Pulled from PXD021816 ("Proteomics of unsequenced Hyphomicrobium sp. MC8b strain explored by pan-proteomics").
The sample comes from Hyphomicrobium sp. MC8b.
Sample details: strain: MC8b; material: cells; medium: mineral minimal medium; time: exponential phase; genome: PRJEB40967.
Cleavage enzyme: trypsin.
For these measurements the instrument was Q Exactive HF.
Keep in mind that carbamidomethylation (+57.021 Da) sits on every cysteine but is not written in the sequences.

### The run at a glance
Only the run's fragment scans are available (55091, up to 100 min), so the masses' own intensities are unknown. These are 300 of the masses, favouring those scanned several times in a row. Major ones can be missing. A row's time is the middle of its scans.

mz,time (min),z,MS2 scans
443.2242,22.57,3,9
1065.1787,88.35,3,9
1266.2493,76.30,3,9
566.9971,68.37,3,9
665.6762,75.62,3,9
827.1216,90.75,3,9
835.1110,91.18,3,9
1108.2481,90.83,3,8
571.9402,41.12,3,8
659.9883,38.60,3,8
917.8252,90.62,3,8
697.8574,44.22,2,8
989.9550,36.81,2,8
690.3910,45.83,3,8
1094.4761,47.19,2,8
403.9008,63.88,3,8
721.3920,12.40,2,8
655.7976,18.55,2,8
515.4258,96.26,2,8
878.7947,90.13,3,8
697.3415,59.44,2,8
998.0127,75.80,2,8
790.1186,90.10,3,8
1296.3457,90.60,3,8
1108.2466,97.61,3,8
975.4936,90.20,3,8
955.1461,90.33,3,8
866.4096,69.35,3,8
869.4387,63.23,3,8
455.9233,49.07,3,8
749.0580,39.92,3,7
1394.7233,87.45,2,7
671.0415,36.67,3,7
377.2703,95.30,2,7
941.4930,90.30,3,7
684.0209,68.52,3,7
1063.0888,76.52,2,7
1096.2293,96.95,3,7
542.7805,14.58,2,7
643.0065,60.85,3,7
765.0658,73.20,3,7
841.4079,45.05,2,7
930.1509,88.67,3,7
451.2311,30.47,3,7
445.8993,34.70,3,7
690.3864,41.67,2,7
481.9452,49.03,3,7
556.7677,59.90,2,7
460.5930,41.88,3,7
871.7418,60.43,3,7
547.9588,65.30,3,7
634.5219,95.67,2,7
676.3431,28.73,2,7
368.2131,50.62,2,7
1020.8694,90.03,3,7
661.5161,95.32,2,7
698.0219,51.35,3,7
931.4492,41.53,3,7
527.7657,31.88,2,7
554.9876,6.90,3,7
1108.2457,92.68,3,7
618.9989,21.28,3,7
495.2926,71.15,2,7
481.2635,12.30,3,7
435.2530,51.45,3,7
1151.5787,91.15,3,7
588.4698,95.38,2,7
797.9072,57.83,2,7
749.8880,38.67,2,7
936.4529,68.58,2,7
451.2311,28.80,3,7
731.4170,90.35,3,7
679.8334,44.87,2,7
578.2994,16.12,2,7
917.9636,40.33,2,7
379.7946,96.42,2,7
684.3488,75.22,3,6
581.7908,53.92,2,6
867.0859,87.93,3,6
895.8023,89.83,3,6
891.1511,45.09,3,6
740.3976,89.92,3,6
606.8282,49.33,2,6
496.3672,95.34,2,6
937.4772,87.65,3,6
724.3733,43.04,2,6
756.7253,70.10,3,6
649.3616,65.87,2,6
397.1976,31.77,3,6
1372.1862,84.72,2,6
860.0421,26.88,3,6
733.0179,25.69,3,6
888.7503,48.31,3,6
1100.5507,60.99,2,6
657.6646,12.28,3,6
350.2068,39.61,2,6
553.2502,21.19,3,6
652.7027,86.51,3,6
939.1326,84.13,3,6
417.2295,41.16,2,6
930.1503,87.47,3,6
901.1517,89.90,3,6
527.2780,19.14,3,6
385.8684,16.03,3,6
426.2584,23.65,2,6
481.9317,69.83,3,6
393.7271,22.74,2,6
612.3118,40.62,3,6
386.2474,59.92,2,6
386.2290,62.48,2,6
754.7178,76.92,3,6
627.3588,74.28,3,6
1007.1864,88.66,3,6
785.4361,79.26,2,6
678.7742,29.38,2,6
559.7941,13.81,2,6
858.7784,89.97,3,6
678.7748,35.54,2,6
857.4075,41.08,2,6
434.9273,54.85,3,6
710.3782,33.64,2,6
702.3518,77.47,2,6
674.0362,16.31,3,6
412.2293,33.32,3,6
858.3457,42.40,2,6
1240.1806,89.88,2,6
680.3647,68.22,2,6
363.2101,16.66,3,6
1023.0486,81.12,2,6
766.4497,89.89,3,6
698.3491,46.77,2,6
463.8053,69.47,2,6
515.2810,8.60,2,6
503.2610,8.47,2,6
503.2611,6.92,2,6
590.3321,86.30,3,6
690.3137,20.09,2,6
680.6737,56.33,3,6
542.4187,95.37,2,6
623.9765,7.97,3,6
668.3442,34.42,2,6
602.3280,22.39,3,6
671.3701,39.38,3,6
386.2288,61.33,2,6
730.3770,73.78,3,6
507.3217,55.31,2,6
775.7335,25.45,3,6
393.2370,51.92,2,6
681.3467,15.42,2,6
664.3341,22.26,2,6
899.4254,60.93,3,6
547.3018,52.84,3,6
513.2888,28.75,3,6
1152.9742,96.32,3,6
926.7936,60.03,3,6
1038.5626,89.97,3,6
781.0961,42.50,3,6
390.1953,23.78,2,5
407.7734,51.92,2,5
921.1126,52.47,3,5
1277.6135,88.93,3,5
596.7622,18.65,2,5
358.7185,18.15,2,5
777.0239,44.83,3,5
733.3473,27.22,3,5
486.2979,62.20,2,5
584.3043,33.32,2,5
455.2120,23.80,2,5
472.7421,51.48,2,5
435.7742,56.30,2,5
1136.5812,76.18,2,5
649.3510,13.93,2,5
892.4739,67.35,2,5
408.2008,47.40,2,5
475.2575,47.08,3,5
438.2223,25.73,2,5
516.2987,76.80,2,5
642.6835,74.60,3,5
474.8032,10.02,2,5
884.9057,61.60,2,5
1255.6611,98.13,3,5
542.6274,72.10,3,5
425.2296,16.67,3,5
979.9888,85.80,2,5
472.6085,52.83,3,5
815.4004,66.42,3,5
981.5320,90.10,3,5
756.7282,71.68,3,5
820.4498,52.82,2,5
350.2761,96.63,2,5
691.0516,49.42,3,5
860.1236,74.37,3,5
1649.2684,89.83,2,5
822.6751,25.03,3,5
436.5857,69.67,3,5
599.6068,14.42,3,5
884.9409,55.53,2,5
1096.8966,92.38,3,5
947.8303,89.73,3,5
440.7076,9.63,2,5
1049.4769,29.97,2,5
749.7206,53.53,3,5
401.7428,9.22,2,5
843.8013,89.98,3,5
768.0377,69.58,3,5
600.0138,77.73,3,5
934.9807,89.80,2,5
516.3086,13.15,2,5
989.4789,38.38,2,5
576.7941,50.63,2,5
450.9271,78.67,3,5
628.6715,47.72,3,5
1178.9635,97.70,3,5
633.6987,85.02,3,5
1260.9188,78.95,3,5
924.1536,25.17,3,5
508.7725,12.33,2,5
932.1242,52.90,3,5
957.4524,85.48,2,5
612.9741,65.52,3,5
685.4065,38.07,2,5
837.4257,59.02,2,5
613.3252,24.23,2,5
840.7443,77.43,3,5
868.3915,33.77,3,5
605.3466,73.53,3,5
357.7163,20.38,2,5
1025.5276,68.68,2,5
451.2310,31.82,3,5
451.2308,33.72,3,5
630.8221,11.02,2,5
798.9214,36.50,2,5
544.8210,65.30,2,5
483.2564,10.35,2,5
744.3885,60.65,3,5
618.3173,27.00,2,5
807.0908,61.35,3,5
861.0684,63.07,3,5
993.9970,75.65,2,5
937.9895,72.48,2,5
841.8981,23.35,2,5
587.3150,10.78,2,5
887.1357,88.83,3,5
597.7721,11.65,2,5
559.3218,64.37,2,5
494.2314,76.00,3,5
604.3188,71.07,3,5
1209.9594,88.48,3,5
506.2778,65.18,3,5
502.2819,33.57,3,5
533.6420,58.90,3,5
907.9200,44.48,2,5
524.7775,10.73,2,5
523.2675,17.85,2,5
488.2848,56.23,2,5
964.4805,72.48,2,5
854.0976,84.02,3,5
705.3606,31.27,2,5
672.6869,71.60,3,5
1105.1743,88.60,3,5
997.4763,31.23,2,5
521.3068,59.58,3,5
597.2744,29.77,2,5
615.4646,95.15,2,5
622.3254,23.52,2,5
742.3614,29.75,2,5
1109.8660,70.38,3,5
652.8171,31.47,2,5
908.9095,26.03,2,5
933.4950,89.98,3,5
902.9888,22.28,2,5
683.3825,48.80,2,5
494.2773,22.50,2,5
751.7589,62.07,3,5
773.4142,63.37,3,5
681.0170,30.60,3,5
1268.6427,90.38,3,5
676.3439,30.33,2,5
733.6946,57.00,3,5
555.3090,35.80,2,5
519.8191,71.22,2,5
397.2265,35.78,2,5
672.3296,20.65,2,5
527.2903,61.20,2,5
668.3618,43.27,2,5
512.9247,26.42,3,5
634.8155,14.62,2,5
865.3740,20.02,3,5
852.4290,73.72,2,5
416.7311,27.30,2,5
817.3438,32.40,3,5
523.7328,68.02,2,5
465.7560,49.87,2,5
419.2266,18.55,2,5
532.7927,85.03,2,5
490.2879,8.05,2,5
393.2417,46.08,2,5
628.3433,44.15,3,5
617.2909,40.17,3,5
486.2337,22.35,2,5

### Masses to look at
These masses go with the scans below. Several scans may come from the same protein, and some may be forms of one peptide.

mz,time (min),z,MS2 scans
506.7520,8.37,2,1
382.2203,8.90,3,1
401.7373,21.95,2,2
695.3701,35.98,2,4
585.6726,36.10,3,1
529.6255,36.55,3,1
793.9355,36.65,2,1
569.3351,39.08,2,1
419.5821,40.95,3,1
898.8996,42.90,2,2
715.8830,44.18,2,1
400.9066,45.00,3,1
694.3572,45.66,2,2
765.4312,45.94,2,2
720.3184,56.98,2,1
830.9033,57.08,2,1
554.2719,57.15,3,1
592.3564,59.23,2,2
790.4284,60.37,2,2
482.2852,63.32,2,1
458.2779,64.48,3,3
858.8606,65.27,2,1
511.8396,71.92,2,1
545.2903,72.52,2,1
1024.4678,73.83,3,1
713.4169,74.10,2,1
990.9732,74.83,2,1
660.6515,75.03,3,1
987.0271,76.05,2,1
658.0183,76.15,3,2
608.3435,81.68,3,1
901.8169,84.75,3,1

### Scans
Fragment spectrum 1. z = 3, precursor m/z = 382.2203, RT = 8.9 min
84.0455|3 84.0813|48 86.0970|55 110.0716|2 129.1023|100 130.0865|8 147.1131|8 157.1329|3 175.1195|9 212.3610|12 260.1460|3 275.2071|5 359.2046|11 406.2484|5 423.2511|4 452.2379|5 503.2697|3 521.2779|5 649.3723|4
Call: not identified

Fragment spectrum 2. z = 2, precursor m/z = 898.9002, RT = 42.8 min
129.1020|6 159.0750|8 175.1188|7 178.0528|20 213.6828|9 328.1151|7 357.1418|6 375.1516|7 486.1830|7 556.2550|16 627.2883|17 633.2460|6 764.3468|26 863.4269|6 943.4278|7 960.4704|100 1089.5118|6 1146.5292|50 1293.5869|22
Call: TGTDEFGEPVHASMYR
Reliability: 99%
Peak annotations: 175.1188 y1+, 556.2550 y4+, 627.2883 y5+, 764.3468 y6+, 863.4269 y7+, 960.4704 y8+, 1089.5118 y9+, 1146.5292 y10+, 1293.5869 y11+, 159.0750 b2+, 375.1516 b4+, 943.4278 y8-NH3+, 357.1418 b4-H2O+, 486.1830 b5-H2O+, 633.2460 b6-H2O+

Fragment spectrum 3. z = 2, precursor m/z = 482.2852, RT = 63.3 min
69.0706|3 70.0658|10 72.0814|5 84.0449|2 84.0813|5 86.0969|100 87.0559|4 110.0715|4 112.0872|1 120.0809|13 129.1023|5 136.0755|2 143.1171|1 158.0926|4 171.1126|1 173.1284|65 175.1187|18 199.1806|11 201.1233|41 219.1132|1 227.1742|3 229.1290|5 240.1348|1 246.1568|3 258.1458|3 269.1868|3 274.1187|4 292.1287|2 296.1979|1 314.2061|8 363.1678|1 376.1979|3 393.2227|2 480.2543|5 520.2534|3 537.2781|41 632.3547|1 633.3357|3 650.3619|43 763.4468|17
Call: SLILGSFAR
Reliability: 99%
Peak annotations: 175.1187 y1+, 246.1568 y2+, 393.2227 y3+, 480.2543 y4+, 537.2781 y5+, 650.3619 y6+, 763.4468 y7+, 201.1233 b2+, 314.2061 b3+, 158.0926 y1-NH3+, 229.1290 y2-NH3+, 376.1979 y3-NH3+, 520.2534 y5-NH3+, 632.3547 y6-H2O+, 633.3357 y6-NH3+, 296.1979 b3-H2O+, 173.1284 a2+, 143.1171 int. LG-CO, 171.1126 int. LG, 199.1806 int. LI-CO, 219.1132 int. FA, 227.1742 int. LI, 240.1348 int. LGS-H2O, 258.1458 int. LGS, 274.1187 int. GSF-H2O, 292.1287 int. GSF, 363.1678 int. GSFA, 86.0969 imm. L/I, 112.0872 imm. R-NH3, 120.0809 imm. F

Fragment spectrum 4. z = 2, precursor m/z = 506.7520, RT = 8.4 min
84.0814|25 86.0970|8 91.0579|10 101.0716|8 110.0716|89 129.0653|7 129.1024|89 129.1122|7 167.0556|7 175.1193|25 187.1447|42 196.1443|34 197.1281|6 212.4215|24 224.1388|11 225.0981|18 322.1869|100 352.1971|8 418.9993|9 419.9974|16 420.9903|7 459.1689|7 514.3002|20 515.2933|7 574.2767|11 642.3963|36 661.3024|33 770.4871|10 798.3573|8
Call: TLHSHDFR
Reliability: 99%
Peak annotations: 175.1193 y1+, 322.1869 y2+, 574.2767 y4+, 661.3024 y5+, 798.3573 y6+, 352.1971 b3+, 197.1281 b2-H2O+, 187.1447 a2+, 225.0981 int. HS, 86.0970 imm. L/I, 110.0716 imm. H, 129.1122 imm. R

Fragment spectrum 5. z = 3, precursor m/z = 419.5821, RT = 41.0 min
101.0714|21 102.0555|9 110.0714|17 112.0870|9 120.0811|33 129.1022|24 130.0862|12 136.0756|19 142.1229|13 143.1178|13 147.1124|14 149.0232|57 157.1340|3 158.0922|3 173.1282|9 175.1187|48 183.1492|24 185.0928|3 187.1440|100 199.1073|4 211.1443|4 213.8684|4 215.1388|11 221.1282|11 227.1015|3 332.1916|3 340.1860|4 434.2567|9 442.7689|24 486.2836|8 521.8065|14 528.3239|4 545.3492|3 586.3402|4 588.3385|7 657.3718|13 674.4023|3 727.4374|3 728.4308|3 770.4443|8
Call: TIASPLETIRR
Reliability: 99%
Peak annotations: 175.1187 y1+, 545.3492 y4+, 674.4023 y5+, 442.7689 y7++, 486.2836 y8++, 521.8065 y9++, 215.1388 b2+, 158.0922 y1-NH3+, 528.3239 y4-NH3+, 657.3718 y5-NH3+, 770.4443 y6-NH3+, 434.2567 y7-NH3++, 187.1440 a2+, 183.1492 int. PL-CO, 185.0928 int. SP, 211.1443 int. PL, 340.1860 int. PLE, 102.0555 imm. E, 112.0870 imm. R-NH3

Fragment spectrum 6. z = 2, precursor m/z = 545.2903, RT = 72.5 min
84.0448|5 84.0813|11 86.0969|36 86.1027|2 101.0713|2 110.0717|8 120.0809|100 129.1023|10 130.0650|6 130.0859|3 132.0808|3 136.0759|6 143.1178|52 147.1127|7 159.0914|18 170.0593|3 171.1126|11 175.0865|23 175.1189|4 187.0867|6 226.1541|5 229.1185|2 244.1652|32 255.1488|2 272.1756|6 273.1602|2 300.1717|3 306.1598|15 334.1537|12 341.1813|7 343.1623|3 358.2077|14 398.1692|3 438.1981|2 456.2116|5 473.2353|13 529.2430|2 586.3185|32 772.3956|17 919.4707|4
Call: GIFWIDNPK
Reliability: 65%
Could also be: GIFWLDNPK (35%)
The I/L forms fit the peaks equally well.
Peak annotations for the leading candidate: 147.1127 y1+, 244.1652 y2+, 358.2077 y3+, 473.2353 y4+, 586.3185 y5+, 772.3956 y6+, 919.4707 y7+, 171.1126 b2+, 129.1023 y1-H2O+, 130.0859 y1-NH3+, 226.1541 y2-H2O+, 341.1813 y3-NH3+, 456.2116 y4-NH3+, 300.1717 b3-H2O+, 143.1178 a2+, 229.1185 int. ID, 306.1598 int. FW-CO, 334.1537 int. FW, 343.1623 int. IDN, 529.2430 int. WIDN, 84.0813 imm. K-NH3, 86.0969 imm. L/I, 120.0809 imm. F, 159.0914 imm. W

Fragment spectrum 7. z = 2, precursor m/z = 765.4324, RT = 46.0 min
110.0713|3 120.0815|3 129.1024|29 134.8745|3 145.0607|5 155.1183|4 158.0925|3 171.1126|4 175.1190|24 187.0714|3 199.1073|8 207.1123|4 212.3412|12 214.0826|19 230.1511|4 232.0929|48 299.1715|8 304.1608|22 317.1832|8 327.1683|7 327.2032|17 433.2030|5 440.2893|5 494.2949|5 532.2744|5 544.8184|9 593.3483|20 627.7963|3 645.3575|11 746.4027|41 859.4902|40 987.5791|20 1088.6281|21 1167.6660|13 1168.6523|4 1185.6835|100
Call: SGSLPTKLTIVEER
Reliability: 99%
Peak annotations: 175.1190 y1+, 304.1608 y2+, 433.2030 y3+, 532.2744 y4+, 645.3575 y5+, 746.4027 y6+, 859.4902 y7+, 987.5791 y8+, 494.2949 y8++, 1088.6281 y9+, 544.8184 y9++, 1185.6835 y10+, 593.3483 y10++, 145.0607 b2+, 232.0929 b3+, 158.0925 y1-NH3+, 1167.6660 y10-H2O+, 1168.6523 y10-NH3+, 214.0826 b3-H2O+, 327.1683 b4-H2O+, 171.1126 int. PT-CO, 199.1073 int. PT, 230.1511 int. TK, 327.2032 int. PTK, 440.2893 int. LPTK

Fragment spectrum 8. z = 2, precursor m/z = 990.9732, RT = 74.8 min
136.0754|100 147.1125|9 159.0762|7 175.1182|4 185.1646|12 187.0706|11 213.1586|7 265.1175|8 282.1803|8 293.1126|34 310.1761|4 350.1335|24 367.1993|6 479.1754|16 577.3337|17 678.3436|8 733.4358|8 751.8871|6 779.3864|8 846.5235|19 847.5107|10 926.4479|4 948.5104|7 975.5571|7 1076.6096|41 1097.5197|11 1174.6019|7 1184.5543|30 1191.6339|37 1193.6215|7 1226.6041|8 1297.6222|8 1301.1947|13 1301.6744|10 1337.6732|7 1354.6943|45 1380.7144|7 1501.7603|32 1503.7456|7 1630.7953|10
Call: DAYDFYDNELRPLGYK with an M+2 precursor
Reliability: 85%
Peak annotations: 147.1125 y1+, 310.1761 y2+, 367.1993 y3+, 577.3337 y5+, 733.4358 y6+, 846.5235 y7+, 975.5571 y8+, 187.0706 b2+, 350.1335 b3+, 159.0762 a2+, 136.0754 imm. Y

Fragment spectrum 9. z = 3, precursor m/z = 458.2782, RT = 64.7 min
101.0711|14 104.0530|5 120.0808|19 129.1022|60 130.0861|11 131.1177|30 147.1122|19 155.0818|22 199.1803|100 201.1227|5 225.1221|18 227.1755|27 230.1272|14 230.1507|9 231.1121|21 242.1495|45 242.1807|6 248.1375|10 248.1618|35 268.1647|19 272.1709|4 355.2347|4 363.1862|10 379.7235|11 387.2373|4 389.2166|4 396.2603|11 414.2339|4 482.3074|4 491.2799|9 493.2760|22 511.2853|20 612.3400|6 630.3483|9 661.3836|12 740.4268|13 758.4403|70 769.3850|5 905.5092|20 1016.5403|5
Call: ILIQFPGLKDTK
Reliability: 99%
Peak annotations: 147.1122 y1+, 248.1618 y2+, 363.1862 y3+, 491.2799 y4+, 661.3836 y6+, 758.4403 y7+, 379.7235 y7++, 905.5092 y8+, 227.1755 b2+, 129.1022 y1-H2O+, 130.0861 y1-NH3+, 230.1507 y2-H2O+, 740.4268 y7-H2O+, 1016.5403 y9-NH3+, 199.1803 a2+, 155.0818 int. PG, 242.1495 int. IQ, 268.1647 int. PGL, 355.2347 int. LIQ, 389.2166 int. IQF, 396.2603 int. PGLK, 414.2339 int. GLKD, 511.2853 int. PGLKD, 101.0711 imm. Q, 120.0808 imm. F

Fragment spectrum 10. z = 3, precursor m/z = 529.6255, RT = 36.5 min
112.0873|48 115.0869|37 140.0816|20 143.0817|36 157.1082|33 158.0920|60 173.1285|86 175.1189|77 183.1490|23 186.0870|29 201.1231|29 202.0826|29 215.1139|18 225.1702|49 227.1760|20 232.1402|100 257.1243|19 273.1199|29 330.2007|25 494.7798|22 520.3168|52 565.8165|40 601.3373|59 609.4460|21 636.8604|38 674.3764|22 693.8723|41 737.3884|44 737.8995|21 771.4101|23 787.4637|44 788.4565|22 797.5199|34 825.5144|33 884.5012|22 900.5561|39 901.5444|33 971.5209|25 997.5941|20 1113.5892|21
Call: ISNAAAASIETINRR
Reliability: 99%
Peak annotations: 175.1189 y1+, 330.2007 y5++, 494.7798 y8++, 565.8165 y10++, 601.3373 y11++, 636.8604 y12++, 693.8723 y13++, 737.3884 y14++, 201.1231 b2+, 157.1082 y1-H2O+, 158.0920 y1-NH3+, 771.4101 y6-NH3+, 884.5012 y7-NH3+, 971.5209 y8-NH3+, 173.1285 a2+, 115.0869 int. AA-CO, 143.0817 int. AA, 186.0870 int. NA, 202.0826 int. SN, 257.1243 int. NAA, 273.1199 int. SNA, 112.0873 imm. R-NH3
Further peaks fit a co-eluting peptide: RIILLSEGR, charge 2, m/z 528.83; its peaks: 232.1402 y2+, 609.4460 b5+, 787.4637 y7+, 825.5144 b7+, 900.5561 y8+

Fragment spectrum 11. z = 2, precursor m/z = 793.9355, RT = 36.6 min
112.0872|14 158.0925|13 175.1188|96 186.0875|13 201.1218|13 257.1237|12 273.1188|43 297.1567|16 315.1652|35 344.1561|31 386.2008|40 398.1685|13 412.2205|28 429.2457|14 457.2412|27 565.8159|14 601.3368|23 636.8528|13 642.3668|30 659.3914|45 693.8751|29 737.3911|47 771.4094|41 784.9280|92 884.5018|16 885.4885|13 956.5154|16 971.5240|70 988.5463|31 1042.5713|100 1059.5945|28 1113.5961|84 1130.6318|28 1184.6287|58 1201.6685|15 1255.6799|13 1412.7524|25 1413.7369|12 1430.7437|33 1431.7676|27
Same neutral mass as scan 10, at another charge and at about the same time. Recurring here: scan 10's b2+, y1+, y10++, y11++, y12++, y13++ and y14++.
Call: ISNAAAASIETINRR
Reliability: 99%
Peak annotations: 175.1188 y1+, 659.3914 y5+, 988.5463 y8+, 1059.5945 y9+, 1130.6318 y10+, 565.8159 y10++, 1201.6685 y11+, 601.3368 y11++, 636.8528 y12++, 693.8751 y13++, 737.3911 y14++, 201.1218 b2+, 315.1652 b3+, 386.2008 b4+, 457.2412 b5+, 1412.7524 b14+, 158.0925 y1-NH3+, 642.3668 y5-NH3+, 771.4094 y6-NH3+, 884.5018 y7-NH3+, 971.5240 y8-NH3+, 1042.5713 y9-NH3+, 1113.5961 y10-NH3+, 1184.6287 y11-NH3+, 1255.6799 y12-NH3+, 297.1567 b3-H2O+, 429.2457 a5+, 784.9280 parent-H2O++, 186.0875 int. NA, 257.1237 int. NAA, 273.1188 int. SNA, 344.1561 int. SNAA, 112.0872 imm. R-NH3

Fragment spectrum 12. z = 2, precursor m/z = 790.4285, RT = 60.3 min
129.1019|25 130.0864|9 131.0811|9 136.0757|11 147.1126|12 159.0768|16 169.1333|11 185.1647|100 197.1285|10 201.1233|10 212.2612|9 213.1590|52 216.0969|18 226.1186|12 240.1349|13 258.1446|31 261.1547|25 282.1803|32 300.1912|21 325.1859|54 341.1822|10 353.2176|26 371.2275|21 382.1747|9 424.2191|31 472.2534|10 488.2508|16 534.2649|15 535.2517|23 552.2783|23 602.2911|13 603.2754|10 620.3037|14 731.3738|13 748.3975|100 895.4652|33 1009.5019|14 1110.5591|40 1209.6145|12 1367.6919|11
Call: LVSAVTNFPVQYNK
Reliability: 99%
Peak annotations: 147.1126 y1+, 261.1547 y2+, 424.2191 y3+, 552.2783 y4+, 748.3975 y6+, 895.4652 y7+, 1009.5019 y8+, 1110.5591 y9+, 1209.6145 y10+, 1367.6919 y12+, 213.1590 b2+, 300.1912 b3+, 371.2275 b4+, 129.1019 y1-H2O+, 130.0864 y1-NH3+, 534.2649 y4-H2O+, 535.2517 y4-NH3+, 731.3738 y6-NH3+, 282.1803 b3-H2O+, 353.2176 b4-H2O+, 185.1647 a2+, 131.0811 int. SA-CO, 159.0768 int. SA, 169.1333 int. PV-CO, 197.1285 int. PV, 201.1233 int. VT, 216.0969 int. TN, 240.1349 int. VSA-H2O, 258.1446 int. VSA, 325.1859 int. PVQ, 472.2534 int. FPVQ, 488.2508 int. PVQY, 602.2911 int. PVQYN, 136.0757 imm. Y

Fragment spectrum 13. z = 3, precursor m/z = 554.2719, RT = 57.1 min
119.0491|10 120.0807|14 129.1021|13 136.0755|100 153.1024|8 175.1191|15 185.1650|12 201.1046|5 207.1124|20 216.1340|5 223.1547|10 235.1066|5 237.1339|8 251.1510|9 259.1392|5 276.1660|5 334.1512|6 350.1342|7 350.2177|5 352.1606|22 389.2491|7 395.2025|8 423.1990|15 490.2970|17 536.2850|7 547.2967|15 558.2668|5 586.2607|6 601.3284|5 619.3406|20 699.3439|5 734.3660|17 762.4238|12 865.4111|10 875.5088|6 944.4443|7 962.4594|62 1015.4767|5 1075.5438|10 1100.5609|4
Call: YADVHLPMDETLTR
Reliability: 99%
Peak annotations: 175.1191 y1+, 276.1660 y2+, 389.2491 y3+, 490.2970 y4+, 619.3406 y5+, 734.3660 y6+, 865.4111 y7+, 962.4594 y8+, 1075.5438 y9+, 235.1066 b2+, 350.1342 b3+, 586.2607 b5+, 699.3439 b6+, 259.1392 y2-NH3+, 601.3284 y5-H2O+, 944.4443 y8-H2O+, 207.1124 a2+, 558.2668 a5+, 223.1547 int. HL-CO, 237.1339 int. VH, 251.1510 int. HL, 350.2177 int. VHL, 352.1606 int. DVH, 423.1990 int. ADVH, 136.0755 imm. Y

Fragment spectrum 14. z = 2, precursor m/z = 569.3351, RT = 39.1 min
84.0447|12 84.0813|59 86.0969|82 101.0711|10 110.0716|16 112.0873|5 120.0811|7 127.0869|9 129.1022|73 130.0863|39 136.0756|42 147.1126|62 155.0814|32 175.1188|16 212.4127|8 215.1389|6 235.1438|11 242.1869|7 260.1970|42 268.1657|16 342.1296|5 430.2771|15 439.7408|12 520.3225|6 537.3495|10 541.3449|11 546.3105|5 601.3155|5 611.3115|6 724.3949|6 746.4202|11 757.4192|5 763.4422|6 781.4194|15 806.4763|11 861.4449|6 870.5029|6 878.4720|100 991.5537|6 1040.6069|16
Call: PGLLRPEDLK
Reliability: 99%
Peak annotations: 147.1126 y1+, 260.1970 y2+, 601.3155 y5+, 757.4192 y6+, 870.5029 y7+, 1040.6069 y9+, 155.0814 b2+, 268.1657 b3+, 537.3495 b5+, 763.4422 b7+, 878.4720 b8+, 439.7408 b8++, 991.5537 b9+, 129.1022 y1-H2O+, 130.0863 y1-NH3+, 242.1869 y2-H2O+, 520.3225 b5-NH3+, 746.4202 b7-NH3+, 861.4449 b8-NH3+, 127.0869 a2+, 342.1296 int. PED, 84.0447 imm. E-H2O, 84.0813 imm. K-NH3, 86.0969 imm. L/I, 112.0873 imm. R-NH3

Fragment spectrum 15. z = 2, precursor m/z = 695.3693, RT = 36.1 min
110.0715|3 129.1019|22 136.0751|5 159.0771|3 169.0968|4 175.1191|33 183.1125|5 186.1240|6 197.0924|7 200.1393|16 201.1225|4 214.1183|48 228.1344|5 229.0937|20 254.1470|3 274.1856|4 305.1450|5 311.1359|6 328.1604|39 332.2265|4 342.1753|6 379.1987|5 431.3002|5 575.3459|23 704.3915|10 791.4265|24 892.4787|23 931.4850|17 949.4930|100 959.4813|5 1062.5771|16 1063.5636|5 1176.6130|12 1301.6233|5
Call: VNNLGTSESTIVR
Reliability: 99%
Peak annotations: 175.1191 y1+, 274.1856 y2+, 575.3459 y5+, 704.3915 y6+, 791.4265 y7+, 892.4787 y8+, 949.4930 y9+, 1062.5771 y10+, 1176.6130 y11+, 214.1183 b2+, 328.1604 b3+, 931.4850 y9-H2O+, 197.0924 b2-NH3+, 311.1359 b3-NH3+, 186.1240 a2+, 159.0771 int. GT, 200.1393 int. NL-CO, 228.1344 int. NL, 229.0937 int. NN, 342.1753 int. NNL

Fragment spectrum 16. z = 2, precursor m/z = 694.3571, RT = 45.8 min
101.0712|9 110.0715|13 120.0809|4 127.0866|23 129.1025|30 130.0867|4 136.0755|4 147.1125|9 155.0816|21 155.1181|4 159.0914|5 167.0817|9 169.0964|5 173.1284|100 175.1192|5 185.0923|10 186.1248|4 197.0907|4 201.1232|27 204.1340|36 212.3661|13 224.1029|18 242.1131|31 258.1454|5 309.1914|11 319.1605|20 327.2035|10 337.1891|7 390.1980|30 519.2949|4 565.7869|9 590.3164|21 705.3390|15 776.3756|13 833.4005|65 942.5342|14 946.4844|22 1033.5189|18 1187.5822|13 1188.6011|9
Call: TVGPSLGADSIADGK
Reliability: 99%
Peak annotations: 147.1125 y1+, 204.1340 y2+, 319.1605 y3+, 390.1980 y4+, 590.3164 y6+, 705.3390 y7+, 776.3756 y8+, 833.4005 y9+, 946.4844 y10+, 1033.5189 y11+, 565.7869 y12++, 1187.5822 y13+, 201.1232 b2+, 258.1454 b3+, 129.1025 y1-H2O+, 130.0867 y1-NH3+, 186.1248 y2-H2O+, 337.1891 b4-H2O+, 173.1284 a2+, 127.0866 int. GP-CO, 155.0816 int. GP, 167.0817 int. PS-H2O, 185.0923 int. PS, 224.1029 int. GPS-H2O, 242.1131 int. GPS

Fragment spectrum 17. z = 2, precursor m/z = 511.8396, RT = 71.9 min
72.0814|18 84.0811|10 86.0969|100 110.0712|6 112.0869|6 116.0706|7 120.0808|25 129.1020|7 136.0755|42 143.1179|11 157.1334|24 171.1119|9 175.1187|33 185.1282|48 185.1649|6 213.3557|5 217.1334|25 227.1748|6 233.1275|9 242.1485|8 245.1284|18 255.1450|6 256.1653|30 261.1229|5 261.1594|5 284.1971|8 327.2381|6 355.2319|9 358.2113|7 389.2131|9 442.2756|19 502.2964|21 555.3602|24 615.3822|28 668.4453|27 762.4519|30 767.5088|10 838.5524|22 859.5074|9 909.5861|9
Call: IAAVILGLRP
Reliability: 99%
Peak annotations: 116.0706 y1+, 442.2756 y4+, 555.3602 y5+, 668.4453 y6+, 767.5088 y7+, 838.5524 y8+, 909.5861 y9+, 185.1282 b2+, 256.1653 b3+, 355.2319 b4+, 255.1450 y2-NH3+, 157.1334 a2+, 327.2381 a4+, 143.1179 int. AV-CO, 171.1119 int. AV, 227.1748 int. IL, 242.1485 int. AAV, 284.1971 int. AVI, 72.0814 imm. V, 86.0969 imm. L/I, 112.0869 imm. R-NH3
Further peaks fit a co-eluting peptide: YPFLLVDR, charge 2, m/z 511.79; its peaks: 175.1187 y1+, 261.1229 b2+, 389.2131 y3+, 502.2964 y4+, 615.3822 y5+, 762.4519 y6+, 859.5074 y7+

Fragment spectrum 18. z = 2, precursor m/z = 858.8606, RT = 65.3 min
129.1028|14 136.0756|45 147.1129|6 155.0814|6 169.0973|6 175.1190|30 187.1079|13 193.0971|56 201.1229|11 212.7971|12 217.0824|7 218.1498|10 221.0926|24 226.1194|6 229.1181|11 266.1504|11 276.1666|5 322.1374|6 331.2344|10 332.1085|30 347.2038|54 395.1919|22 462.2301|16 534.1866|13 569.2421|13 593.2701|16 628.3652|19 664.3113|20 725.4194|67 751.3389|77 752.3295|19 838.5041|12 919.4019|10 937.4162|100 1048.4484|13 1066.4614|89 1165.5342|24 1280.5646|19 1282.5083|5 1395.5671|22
Call: GYTDDVEWSAMDATR
Reliability: 99%
Peak annotations: 175.1190 y1+, 276.1666 y2+, 347.2038 y3+, 462.2301 y4+, 593.2701 y5+, 664.3113 y6+, 751.3389 y7+, 937.4162 y8+, 1066.4614 y9+, 1165.5342 y10+, 1280.5646 y11+, 1395.5671 y12+, 221.0926 b2+, 322.1374 b3+, 919.4019 y8-H2O+, 1048.4484 y9-H2O+, 534.1866 b5-H2O+, 193.0971 a2+, 201.1229 int. VE-CO, 217.0824 int. TD, 229.1181 int. VE, 332.1085 int. TDD, 136.0756 imm. Y

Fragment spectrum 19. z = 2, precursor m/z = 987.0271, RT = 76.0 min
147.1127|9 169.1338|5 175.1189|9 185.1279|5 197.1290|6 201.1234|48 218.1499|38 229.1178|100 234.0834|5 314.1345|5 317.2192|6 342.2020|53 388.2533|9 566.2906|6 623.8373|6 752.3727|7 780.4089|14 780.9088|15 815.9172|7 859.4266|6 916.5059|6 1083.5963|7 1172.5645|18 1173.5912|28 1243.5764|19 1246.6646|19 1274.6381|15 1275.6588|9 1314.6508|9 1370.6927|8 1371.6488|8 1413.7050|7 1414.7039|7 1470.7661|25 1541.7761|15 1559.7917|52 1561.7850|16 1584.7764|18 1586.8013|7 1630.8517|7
Call: DLLAPTDYPRLDVDAVAK with an M+1 precursor
Reliability: 99%
Peak annotations: 147.1127 y1+, 218.1499 y2+, 317.2192 y3+, 388.2533 y4+, 1083.5963 y10+, 1246.6646 y11+, 623.8373 y11++, 1559.7917 y14+, 780.4089 y14++, 1630.8517 y15+, 815.9172 y15++, 229.1178 b2+, 342.2020 b3+, 1370.6927 b12+, 1584.7764 b14+, 1541.7761 y14-H2O+, 201.1234 a2+, 185.1279 int. LA, 314.1345 int. PTD, 780.9088 y14++ isotope

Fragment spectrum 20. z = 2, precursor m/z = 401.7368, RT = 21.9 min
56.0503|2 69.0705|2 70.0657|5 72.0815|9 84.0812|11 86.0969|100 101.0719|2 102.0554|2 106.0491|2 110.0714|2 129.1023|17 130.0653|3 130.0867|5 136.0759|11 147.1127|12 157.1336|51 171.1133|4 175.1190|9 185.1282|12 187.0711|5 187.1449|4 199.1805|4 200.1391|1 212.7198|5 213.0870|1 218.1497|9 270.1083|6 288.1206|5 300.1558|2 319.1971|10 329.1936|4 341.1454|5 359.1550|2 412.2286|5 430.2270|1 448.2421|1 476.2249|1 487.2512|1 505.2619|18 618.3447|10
Call: ALIGETAK
Reliability: 99%
Peak annotations: 147.1127 y1+, 218.1497 y2+, 319.1971 y3+, 448.2421 y4+, 505.2619 y5+, 618.3447 y6+, 185.1282 b2+, 129.1023 y1-H2O+, 130.0867 y1-NH3+, 200.1391 y2-H2O+, 430.2270 y4-H2O+, 487.2512 y5-H2O+, 157.1336 a2+, 171.1133 int. IG, 187.0711 int. GE, 270.1083 int. GET-H2O, 288.1206 int. GET, 300.1558 int. IGE, 359.1550 int. GETA, 84.0812 imm. K-NH3, 86.0969 imm. L/I, 102.0554 imm. E

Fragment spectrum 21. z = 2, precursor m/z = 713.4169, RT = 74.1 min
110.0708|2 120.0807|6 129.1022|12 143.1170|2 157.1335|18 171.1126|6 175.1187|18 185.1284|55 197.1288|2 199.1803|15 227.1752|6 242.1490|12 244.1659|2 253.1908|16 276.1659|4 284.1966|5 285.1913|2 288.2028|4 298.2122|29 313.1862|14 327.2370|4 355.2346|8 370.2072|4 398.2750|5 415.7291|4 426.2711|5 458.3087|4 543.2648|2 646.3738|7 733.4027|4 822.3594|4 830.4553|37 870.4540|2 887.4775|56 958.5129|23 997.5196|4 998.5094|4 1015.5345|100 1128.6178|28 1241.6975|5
Call: IAIIGAGPSGMAVLR
Reliability: 99%
Peak annotations: 175.1187 y1+, 288.2028 y2+, 458.3087 y4+, 646.3738 y6+, 733.4027 y7+, 830.4553 y8+, 415.7291 y8++, 887.4775 y9+, 958.5129 y10+, 1015.5345 y11+, 1128.6178 y12+, 1241.6975 y13+, 185.1284 b2+, 298.2122 b3+, 870.4540 y9-NH3+, 997.5196 y11-H2O+, 998.5094 y11-NH3+, 157.1335 a2+, 143.1170 int. IG-CO, 171.1126 int. IG, 199.1803 int. II-CO, 227.1752 int. II, 242.1490 int. IGA, 284.1966 int. IIG, 355.2346 int. AIIG

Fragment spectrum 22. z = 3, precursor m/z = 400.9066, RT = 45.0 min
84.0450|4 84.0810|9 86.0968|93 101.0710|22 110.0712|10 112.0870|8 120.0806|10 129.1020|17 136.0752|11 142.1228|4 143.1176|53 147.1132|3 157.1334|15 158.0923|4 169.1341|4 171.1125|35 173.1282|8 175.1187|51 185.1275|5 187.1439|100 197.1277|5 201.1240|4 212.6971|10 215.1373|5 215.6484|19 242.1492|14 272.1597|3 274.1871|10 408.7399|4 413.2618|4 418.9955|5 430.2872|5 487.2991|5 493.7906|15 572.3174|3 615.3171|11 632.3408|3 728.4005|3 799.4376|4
Call: TLGLALSDVRR
Reliability: 85%
Peak annotations: 175.1187 y1+, 430.2872 y3+, 215.6484 y3++, 632.3408 y5+, 408.7399 y7++, 493.7906 y9++, 215.1373 b2+, 272.1597 b3+, 158.0923 y1-NH3+, 413.2618 y3-NH3+, 615.3171 y5-NH3+, 728.4005 y6-NH3+, 799.4376 y7-NH3+, 197.1277 b2-H2O+, 187.1439 a2+, 143.1176 int. LG-CO, 157.1334 int. LA-CO, 171.1125 int. LG, 173.1282 int. LS-CO, 185.1275 int. LA, 201.1240 int. LS, 242.1492 int. GLA, 86.0968 imm. L/I, 112.0870 imm. R-NH3

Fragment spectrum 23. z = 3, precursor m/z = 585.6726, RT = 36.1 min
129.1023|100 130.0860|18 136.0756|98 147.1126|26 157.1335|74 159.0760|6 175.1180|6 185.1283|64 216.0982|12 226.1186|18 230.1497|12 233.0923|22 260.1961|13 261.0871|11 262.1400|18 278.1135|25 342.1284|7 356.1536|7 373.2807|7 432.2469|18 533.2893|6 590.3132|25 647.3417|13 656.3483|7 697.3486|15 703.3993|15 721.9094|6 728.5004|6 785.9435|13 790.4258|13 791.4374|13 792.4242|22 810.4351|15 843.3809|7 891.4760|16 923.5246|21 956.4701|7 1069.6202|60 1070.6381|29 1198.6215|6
Call: IAAGSGTKPEDINKLIK
Reliability: 90%
Peak annotations: 147.1126 y1+, 260.1961 y2+, 373.2807 y3+, 728.5004 y6+, 1069.6202 y9+, 721.9094 y13++, 785.9435 y15++, 185.1283 b2+, 129.1023 y1-H2O+, 130.0860 y1-NH3+, 157.1335 a2+, 216.0982 int. AGS, 342.1284 int. PED, 697.3486 int. PEDINK

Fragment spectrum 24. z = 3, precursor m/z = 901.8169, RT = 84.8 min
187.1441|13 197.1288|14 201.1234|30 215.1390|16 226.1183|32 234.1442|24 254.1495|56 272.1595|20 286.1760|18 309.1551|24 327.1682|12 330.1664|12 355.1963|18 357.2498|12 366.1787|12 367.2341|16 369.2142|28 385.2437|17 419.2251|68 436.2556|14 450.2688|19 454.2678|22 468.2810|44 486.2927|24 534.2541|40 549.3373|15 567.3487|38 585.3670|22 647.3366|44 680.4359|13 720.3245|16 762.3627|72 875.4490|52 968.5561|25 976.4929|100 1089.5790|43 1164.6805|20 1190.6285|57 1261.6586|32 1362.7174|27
Call: VTALTVIAGTMGPQSATLTLDIEGQSK with an M+1 precursor
Reliability: 90%
Peak annotations: 234.1442 y2+, 419.2251 y4+, 1362.7174 y13+, 201.1234 b2+, 272.1595 b3+, 385.2437 b4+, 486.2927 b5+, 585.3670 b6+, 254.1495 b3-H2O+, 367.2341 b4-H2O+, 468.2810 b5-H2O+, 567.3487 b6-H2O+, 680.4359 b7-H2O+, 357.2498 a4+, 286.1760 int. TAL, 330.1664 int. TLD

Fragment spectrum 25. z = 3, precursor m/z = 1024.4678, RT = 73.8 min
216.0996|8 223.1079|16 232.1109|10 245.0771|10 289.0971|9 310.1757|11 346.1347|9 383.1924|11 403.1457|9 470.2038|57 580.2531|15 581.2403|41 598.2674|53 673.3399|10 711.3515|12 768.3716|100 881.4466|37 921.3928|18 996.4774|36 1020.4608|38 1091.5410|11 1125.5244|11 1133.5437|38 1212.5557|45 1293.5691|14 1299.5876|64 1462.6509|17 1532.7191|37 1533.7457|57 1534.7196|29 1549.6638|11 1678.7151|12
Call: SADEFAGKN[Deamidated]VLCVGASYSSEDIGIQCYK with an M+2 precursor
Reliability: 90%
Peak annotations: 310.1757 y2+, 470.2038 y3+, 598.2674 y4+, 711.3515 y5+, 768.3716 y6+, 881.4466 y7+, 996.4774 y8+, 1125.5244 y9+, 1212.5557 y10+, 1299.5876 y11+, 1462.6509 y12+, 403.1457 b4+, 921.3928 b9+, 1020.4608 b10+, 1133.5437 b11+, 1293.5691 b12+, 580.2531 y4-H2O+, 581.2403 y4-NH3+, 216.0996 int. GAS, 245.0771 int. DE, 289.0971 int. QC

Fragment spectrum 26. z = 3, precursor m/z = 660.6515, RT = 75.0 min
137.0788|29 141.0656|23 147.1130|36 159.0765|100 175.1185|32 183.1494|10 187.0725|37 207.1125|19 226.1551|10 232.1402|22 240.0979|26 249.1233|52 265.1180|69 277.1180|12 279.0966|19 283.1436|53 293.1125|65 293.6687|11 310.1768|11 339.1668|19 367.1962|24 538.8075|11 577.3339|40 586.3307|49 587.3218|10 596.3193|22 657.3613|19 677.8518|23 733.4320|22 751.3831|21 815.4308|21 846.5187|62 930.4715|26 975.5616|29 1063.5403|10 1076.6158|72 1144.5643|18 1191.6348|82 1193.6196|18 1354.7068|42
Call: DAYDFYDNELRPLGYK with an M+1 precursor
Reliability: 90%
Peak annotations: 147.1130 y1+, 310.1768 y2+, 367.1962 y3+, 577.3339 y5+, 733.4320 y6+, 846.5187 y7+, 975.5616 y8+, 187.0725 b2+, 159.0765 a2+

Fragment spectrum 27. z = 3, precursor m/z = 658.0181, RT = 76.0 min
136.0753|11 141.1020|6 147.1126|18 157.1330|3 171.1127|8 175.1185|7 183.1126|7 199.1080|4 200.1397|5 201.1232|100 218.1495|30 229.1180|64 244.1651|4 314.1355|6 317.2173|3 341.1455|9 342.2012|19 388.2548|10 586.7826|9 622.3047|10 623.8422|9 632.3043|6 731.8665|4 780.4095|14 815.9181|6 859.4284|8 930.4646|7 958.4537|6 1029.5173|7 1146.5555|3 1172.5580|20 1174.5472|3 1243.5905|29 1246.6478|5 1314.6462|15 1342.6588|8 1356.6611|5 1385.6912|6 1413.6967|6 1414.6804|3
Call: DLLAPTDYPRLDVDAVAK
Reliability: 99%
Peak annotations: 147.1126 y1+, 218.1495 y2+, 317.2173 y3+, 388.2548 y4+, 623.8422 y11++, 780.4095 y14++, 815.9181 y15++, 229.1180 b2+, 342.2012 b3+, 200.1397 y2-H2O+, 201.1232 a2+, 171.1127 int. AV, 199.1080 int. PT, 314.1355 int. PTD, 136.0753 imm. Y

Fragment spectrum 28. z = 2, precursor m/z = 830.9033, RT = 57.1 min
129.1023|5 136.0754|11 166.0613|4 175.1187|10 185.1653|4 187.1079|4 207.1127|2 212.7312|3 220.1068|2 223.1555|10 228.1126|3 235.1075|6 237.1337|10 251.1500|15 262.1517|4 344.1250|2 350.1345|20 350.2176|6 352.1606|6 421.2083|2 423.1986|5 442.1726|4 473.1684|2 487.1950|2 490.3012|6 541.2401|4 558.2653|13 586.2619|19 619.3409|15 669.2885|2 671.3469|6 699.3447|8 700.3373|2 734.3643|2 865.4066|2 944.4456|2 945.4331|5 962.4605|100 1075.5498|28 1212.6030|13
Same neutral mass as scan 13, at another charge and at about the same time. Shared peaks include that scan's b6+, y1+, y4+, y5+, y6+, y7+, y8+ and y9+.
Call: YADVHLPMDETLTR
Reliability: 99%
Peak annotations: 175.1187 y1+, 490.3012 y4+, 619.3409 y5+, 734.3643 y6+, 865.4066 y7+, 962.4605 y8+, 1075.5498 y9+, 1212.6030 y10+, 235.1075 b2+, 350.1345 b3+, 586.2619 b5+, 699.3447 b6+, 944.4456 y8-H2O+, 945.4331 y8-NH3+, 207.1127 a2+, 558.2653 a5+, 671.3469 a6+, 223.1555 int. HL-CO, 237.1337 int. VH, 251.1500 int. HL, 344.1250 int. PMD, 350.2176 int. VHL, 352.1606 int. DVH, 423.1986 int. ADVH, 473.1684 int. PMDE, 136.0754 imm. Y

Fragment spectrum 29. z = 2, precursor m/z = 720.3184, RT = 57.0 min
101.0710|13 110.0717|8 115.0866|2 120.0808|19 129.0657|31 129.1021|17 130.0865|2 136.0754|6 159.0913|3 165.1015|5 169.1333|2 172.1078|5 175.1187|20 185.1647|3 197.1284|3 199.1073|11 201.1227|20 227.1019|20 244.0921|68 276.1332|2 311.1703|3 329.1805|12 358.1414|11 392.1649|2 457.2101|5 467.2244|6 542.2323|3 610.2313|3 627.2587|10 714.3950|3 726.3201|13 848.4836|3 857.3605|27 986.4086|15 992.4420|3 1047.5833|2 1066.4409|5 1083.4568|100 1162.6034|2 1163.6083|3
Call: GADIPEMVCYER
Reliability: 99%
Peak annotations: 175.1187 y1+, 467.2244 y3+, 627.2587 y4+, 726.3201 y5+, 857.3605 y6+, 986.4086 y7+, 1083.4568 y8+, 542.2323 y8++, 129.0657 b2+, 244.0921 b3+, 610.2313 y4-NH3+, 1066.4409 y8-NH3+, 101.0710 a2+, 199.1073 int. PE-CO, 227.1019 int. PE, 358.1414 int. PEM, 457.2101 int. PEMV, 136.0754 imm. Y

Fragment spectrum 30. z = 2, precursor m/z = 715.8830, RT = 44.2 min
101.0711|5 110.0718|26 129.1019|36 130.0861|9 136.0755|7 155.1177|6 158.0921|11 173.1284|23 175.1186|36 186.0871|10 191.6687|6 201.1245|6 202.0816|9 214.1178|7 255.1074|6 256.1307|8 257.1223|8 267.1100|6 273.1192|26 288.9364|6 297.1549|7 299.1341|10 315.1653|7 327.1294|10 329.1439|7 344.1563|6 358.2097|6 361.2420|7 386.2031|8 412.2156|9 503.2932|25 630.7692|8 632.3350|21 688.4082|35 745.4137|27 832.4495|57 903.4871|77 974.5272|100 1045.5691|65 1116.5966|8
Relative to scan 11, the neutral mass is about 156.11 Da lighter. The peaks in common include that scan's b2+, b3+, b4+ and y1+. Shifted by that mass: scan 11's y5+ to 503.2932 (y4+ here), y8+ to 832.4495 (y7+ here), y9+ to 903.4871 (y8+ here), y10+ to 974.5272 (y9+ here), y11+ to 1045.5691 (y10+ here).
Call: ISNAAAASIETINR
Reliability: 99%
Peak annotations: 175.1186 y1+, 503.2932 y4+, 632.3350 y5+, 745.4137 y6+, 832.4495 y7+, 903.4871 y8+, 974.5272 y9+, 1045.5691 y10+, 1116.5966 y11+, 201.1245 b2+, 315.1653 b3+, 386.2031 b4+, 158.0921 y1-NH3+, 297.1549 b3-H2O+, 173.1284 a2+, 358.2097 a4+, 186.0871 int. NA, 202.0816 int. SN, 214.1178 int. AAA, 255.1074 int. SNA-H2O, 257.1223 int. NAA, 273.1192 int. SNA, 344.1563 int. SNAA

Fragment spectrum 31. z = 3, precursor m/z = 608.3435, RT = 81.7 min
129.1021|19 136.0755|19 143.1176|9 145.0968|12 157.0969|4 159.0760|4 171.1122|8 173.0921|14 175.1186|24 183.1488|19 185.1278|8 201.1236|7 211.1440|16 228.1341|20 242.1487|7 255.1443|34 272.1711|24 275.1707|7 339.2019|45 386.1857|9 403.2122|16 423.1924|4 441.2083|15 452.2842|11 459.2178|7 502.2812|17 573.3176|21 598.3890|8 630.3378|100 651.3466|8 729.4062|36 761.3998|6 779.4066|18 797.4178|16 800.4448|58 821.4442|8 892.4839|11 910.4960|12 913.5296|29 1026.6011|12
Call: ATGTGAPLQILAVGAVMPR
Reliability: 99%
Peak annotations: 175.1186 y1+, 272.1711 y2+, 403.2122 y3+, 502.2812 y4+, 573.3176 y5+, 630.3378 y6+, 729.4062 y7+, 800.4448 y8+, 913.5296 y9+, 173.0921 b2+, 459.2178 b6+, 797.4178 b9+, 910.4960 b10+, 255.1443 y2-NH3+, 386.1857 y3-NH3+, 441.2083 b6-H2O+, 651.3466 b8-H2O+, 779.4066 b9-H2O+, 892.4839 b10-H2O+, 145.0968 a2+, 129.1021 int. VG-CO, 143.1176 int. AV-CO, 157.0969 int. VG, 159.0760 int. TG, 171.1122 int. AV, 183.1488 int. PL-CO, 185.1278 int. LA, 211.1440 int. PL, 228.1341 int. AVG, 242.1487 int. LQ, 339.2019 int. PLQ, 452.2842 int. PLQI

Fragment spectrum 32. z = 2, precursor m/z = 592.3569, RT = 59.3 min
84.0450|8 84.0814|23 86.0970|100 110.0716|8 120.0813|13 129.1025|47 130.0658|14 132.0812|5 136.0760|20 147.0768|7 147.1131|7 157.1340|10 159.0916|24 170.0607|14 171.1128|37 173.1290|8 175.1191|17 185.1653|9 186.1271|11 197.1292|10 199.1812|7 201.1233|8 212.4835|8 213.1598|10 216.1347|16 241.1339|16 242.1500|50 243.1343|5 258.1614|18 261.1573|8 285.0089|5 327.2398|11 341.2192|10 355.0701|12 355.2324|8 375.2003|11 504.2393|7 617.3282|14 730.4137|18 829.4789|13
Call: unknown

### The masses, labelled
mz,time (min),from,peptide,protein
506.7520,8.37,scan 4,TLHSHDFR,Trimethylamine monooxygenase (A0A1I7NF14)
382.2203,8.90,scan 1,not assigned,-
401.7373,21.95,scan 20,ALIGETAK,secD
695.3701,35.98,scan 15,VNNLGTSESTIVR,secD
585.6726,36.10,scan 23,IAAGSGTKPEDINKLIK,-
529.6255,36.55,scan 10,ISNAAAASIETINRR,secD
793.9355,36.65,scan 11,ISNAAAASIETINRR,secD
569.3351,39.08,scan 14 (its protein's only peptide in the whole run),PGLLRPEDLK,Uncharacterized protein (N0B7F2) (rests on one peptide)
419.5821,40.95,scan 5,TIASPLETIRR,Putative pre-16S rRNA nuclease (A0A1I7N199)
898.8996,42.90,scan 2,TGTDEFGEPVHASMYR,Trimethylamine monooxygenase (A0A1I7NF14)
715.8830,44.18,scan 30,ISNAAAASIETINR,secD
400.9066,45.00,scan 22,TLGLALSDVRR,Putative pre-16S rRNA nuclease (A0A1I7N199)
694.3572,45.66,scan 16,TVGPSLGADSIADGK,secD
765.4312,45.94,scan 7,SGSLPTKLTIVEER,a variant or close relative of secD
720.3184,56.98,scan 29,GADIPEMVCYER,Trimethylamine monooxygenase (A0A1I7NF14)
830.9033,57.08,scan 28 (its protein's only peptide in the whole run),YADVHLPMDETLTR,hisB (rests on one peptide)
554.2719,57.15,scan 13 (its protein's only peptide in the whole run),YADVHLPMDETLTR,hisB (rests on one peptide)
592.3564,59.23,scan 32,not assigned,-
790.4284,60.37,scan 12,LVSAVTNFPVQYNK,leuA
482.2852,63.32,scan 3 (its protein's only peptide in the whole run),SLILGSFAR,ATPase AAA (N0BB68) (rests on one peptide)
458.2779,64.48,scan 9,ILIQFPGLKDTK,a variant or close relative of secD
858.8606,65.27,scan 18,GYTDDVEWSAMDATR,leuA
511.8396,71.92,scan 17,IAAVILGLRP,Glycosyl transferases group 1 (A0A1I7NDD9)
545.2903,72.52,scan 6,GIFWIDNPK (I or L uncertain),Trimethylamine monooxygenase (A0A1I7NF14)
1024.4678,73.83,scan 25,SADEFAGKN[Deamidated]VLCVGASYSSEDIGIQCYK with an M+2 precursor,a variant or close relative of Trimethylamine monooxygenase (A0A1I7NF14)
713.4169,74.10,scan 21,IAIIGAGPSGMAVLR,Trimethylamine monooxygenase (A0A1I7NF14)
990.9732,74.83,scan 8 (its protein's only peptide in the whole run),DAYDFYDNELRPLGYK with an M+2 precursor,Uncharacterized protein (N0B7F2) (rests on one peptide)
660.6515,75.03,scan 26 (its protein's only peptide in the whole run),DAYDFYDNELRPLGYK with an M+1 precursor,Uncharacterized protein (N0B7F2) (rests on one peptide)
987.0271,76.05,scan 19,DLLAPTDYPRLDVDAVAK with an M+1 precursor,Trimethylamine monooxygenase (A0A1I7NF14)
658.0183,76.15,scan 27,DLLAPTDYPRLDVDAVAK,Trimethylamine monooxygenase (A0A1I7NF14)
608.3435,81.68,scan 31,ATGTGAPLQILAVGAVMPR,Glycosyl transferases group 1 (A0A1I7NDD9)
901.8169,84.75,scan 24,VTALTVIAGTMGPQSATLTLDIEGQSK with an M+1 precursor,a variant or close relative of leuA

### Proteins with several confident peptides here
- Scans 2, 4, 6, 19, 21, 25, 27 and 29: 7 peptides of Trimethylamine monooxygenase (SAMN04488557_1893, A0A1I7NF14, Hyphomicrobium facile) or of its close relatives.
- Scans 5 and 22: 2 peptides of Putative pre-16S rRNA nuclease (SAMN04488557_0980, A0A1I7N199, Hyphomicrobium facile). These scans cover residues 37-58 of its 164 residues.
- Scans 7, 9, 10, 11, 15, 16, 20 and 30: 7 peptides of Protein translocase subunit SecD (secD, A0A1I7NEF8, Hyphomicrobium facile) or of its close relatives.
- Scans 8, 14 and 26: 2 peptides of Uncharacterized protein (HYPDE_39323, N0B7F2, Hyphomicrobium denitrificans). These scans cover residues 2-11 and 105-120 of its 142 residues.
- Scans 12, 18 and 24: 3 peptides of 2-isopropylmalate synthase (leuA, A0A1I7N3Z1, Hyphomicrobium facile) or of its close relatives.
- Scans 17 and 31: 2 peptides of Glycosyl transferases group 1 (SAMN04488557_1648, A0A1I7NDD9, Hyphomicrobium facile). These scans cover residues 162-180 and 339-348 of its 348 residues.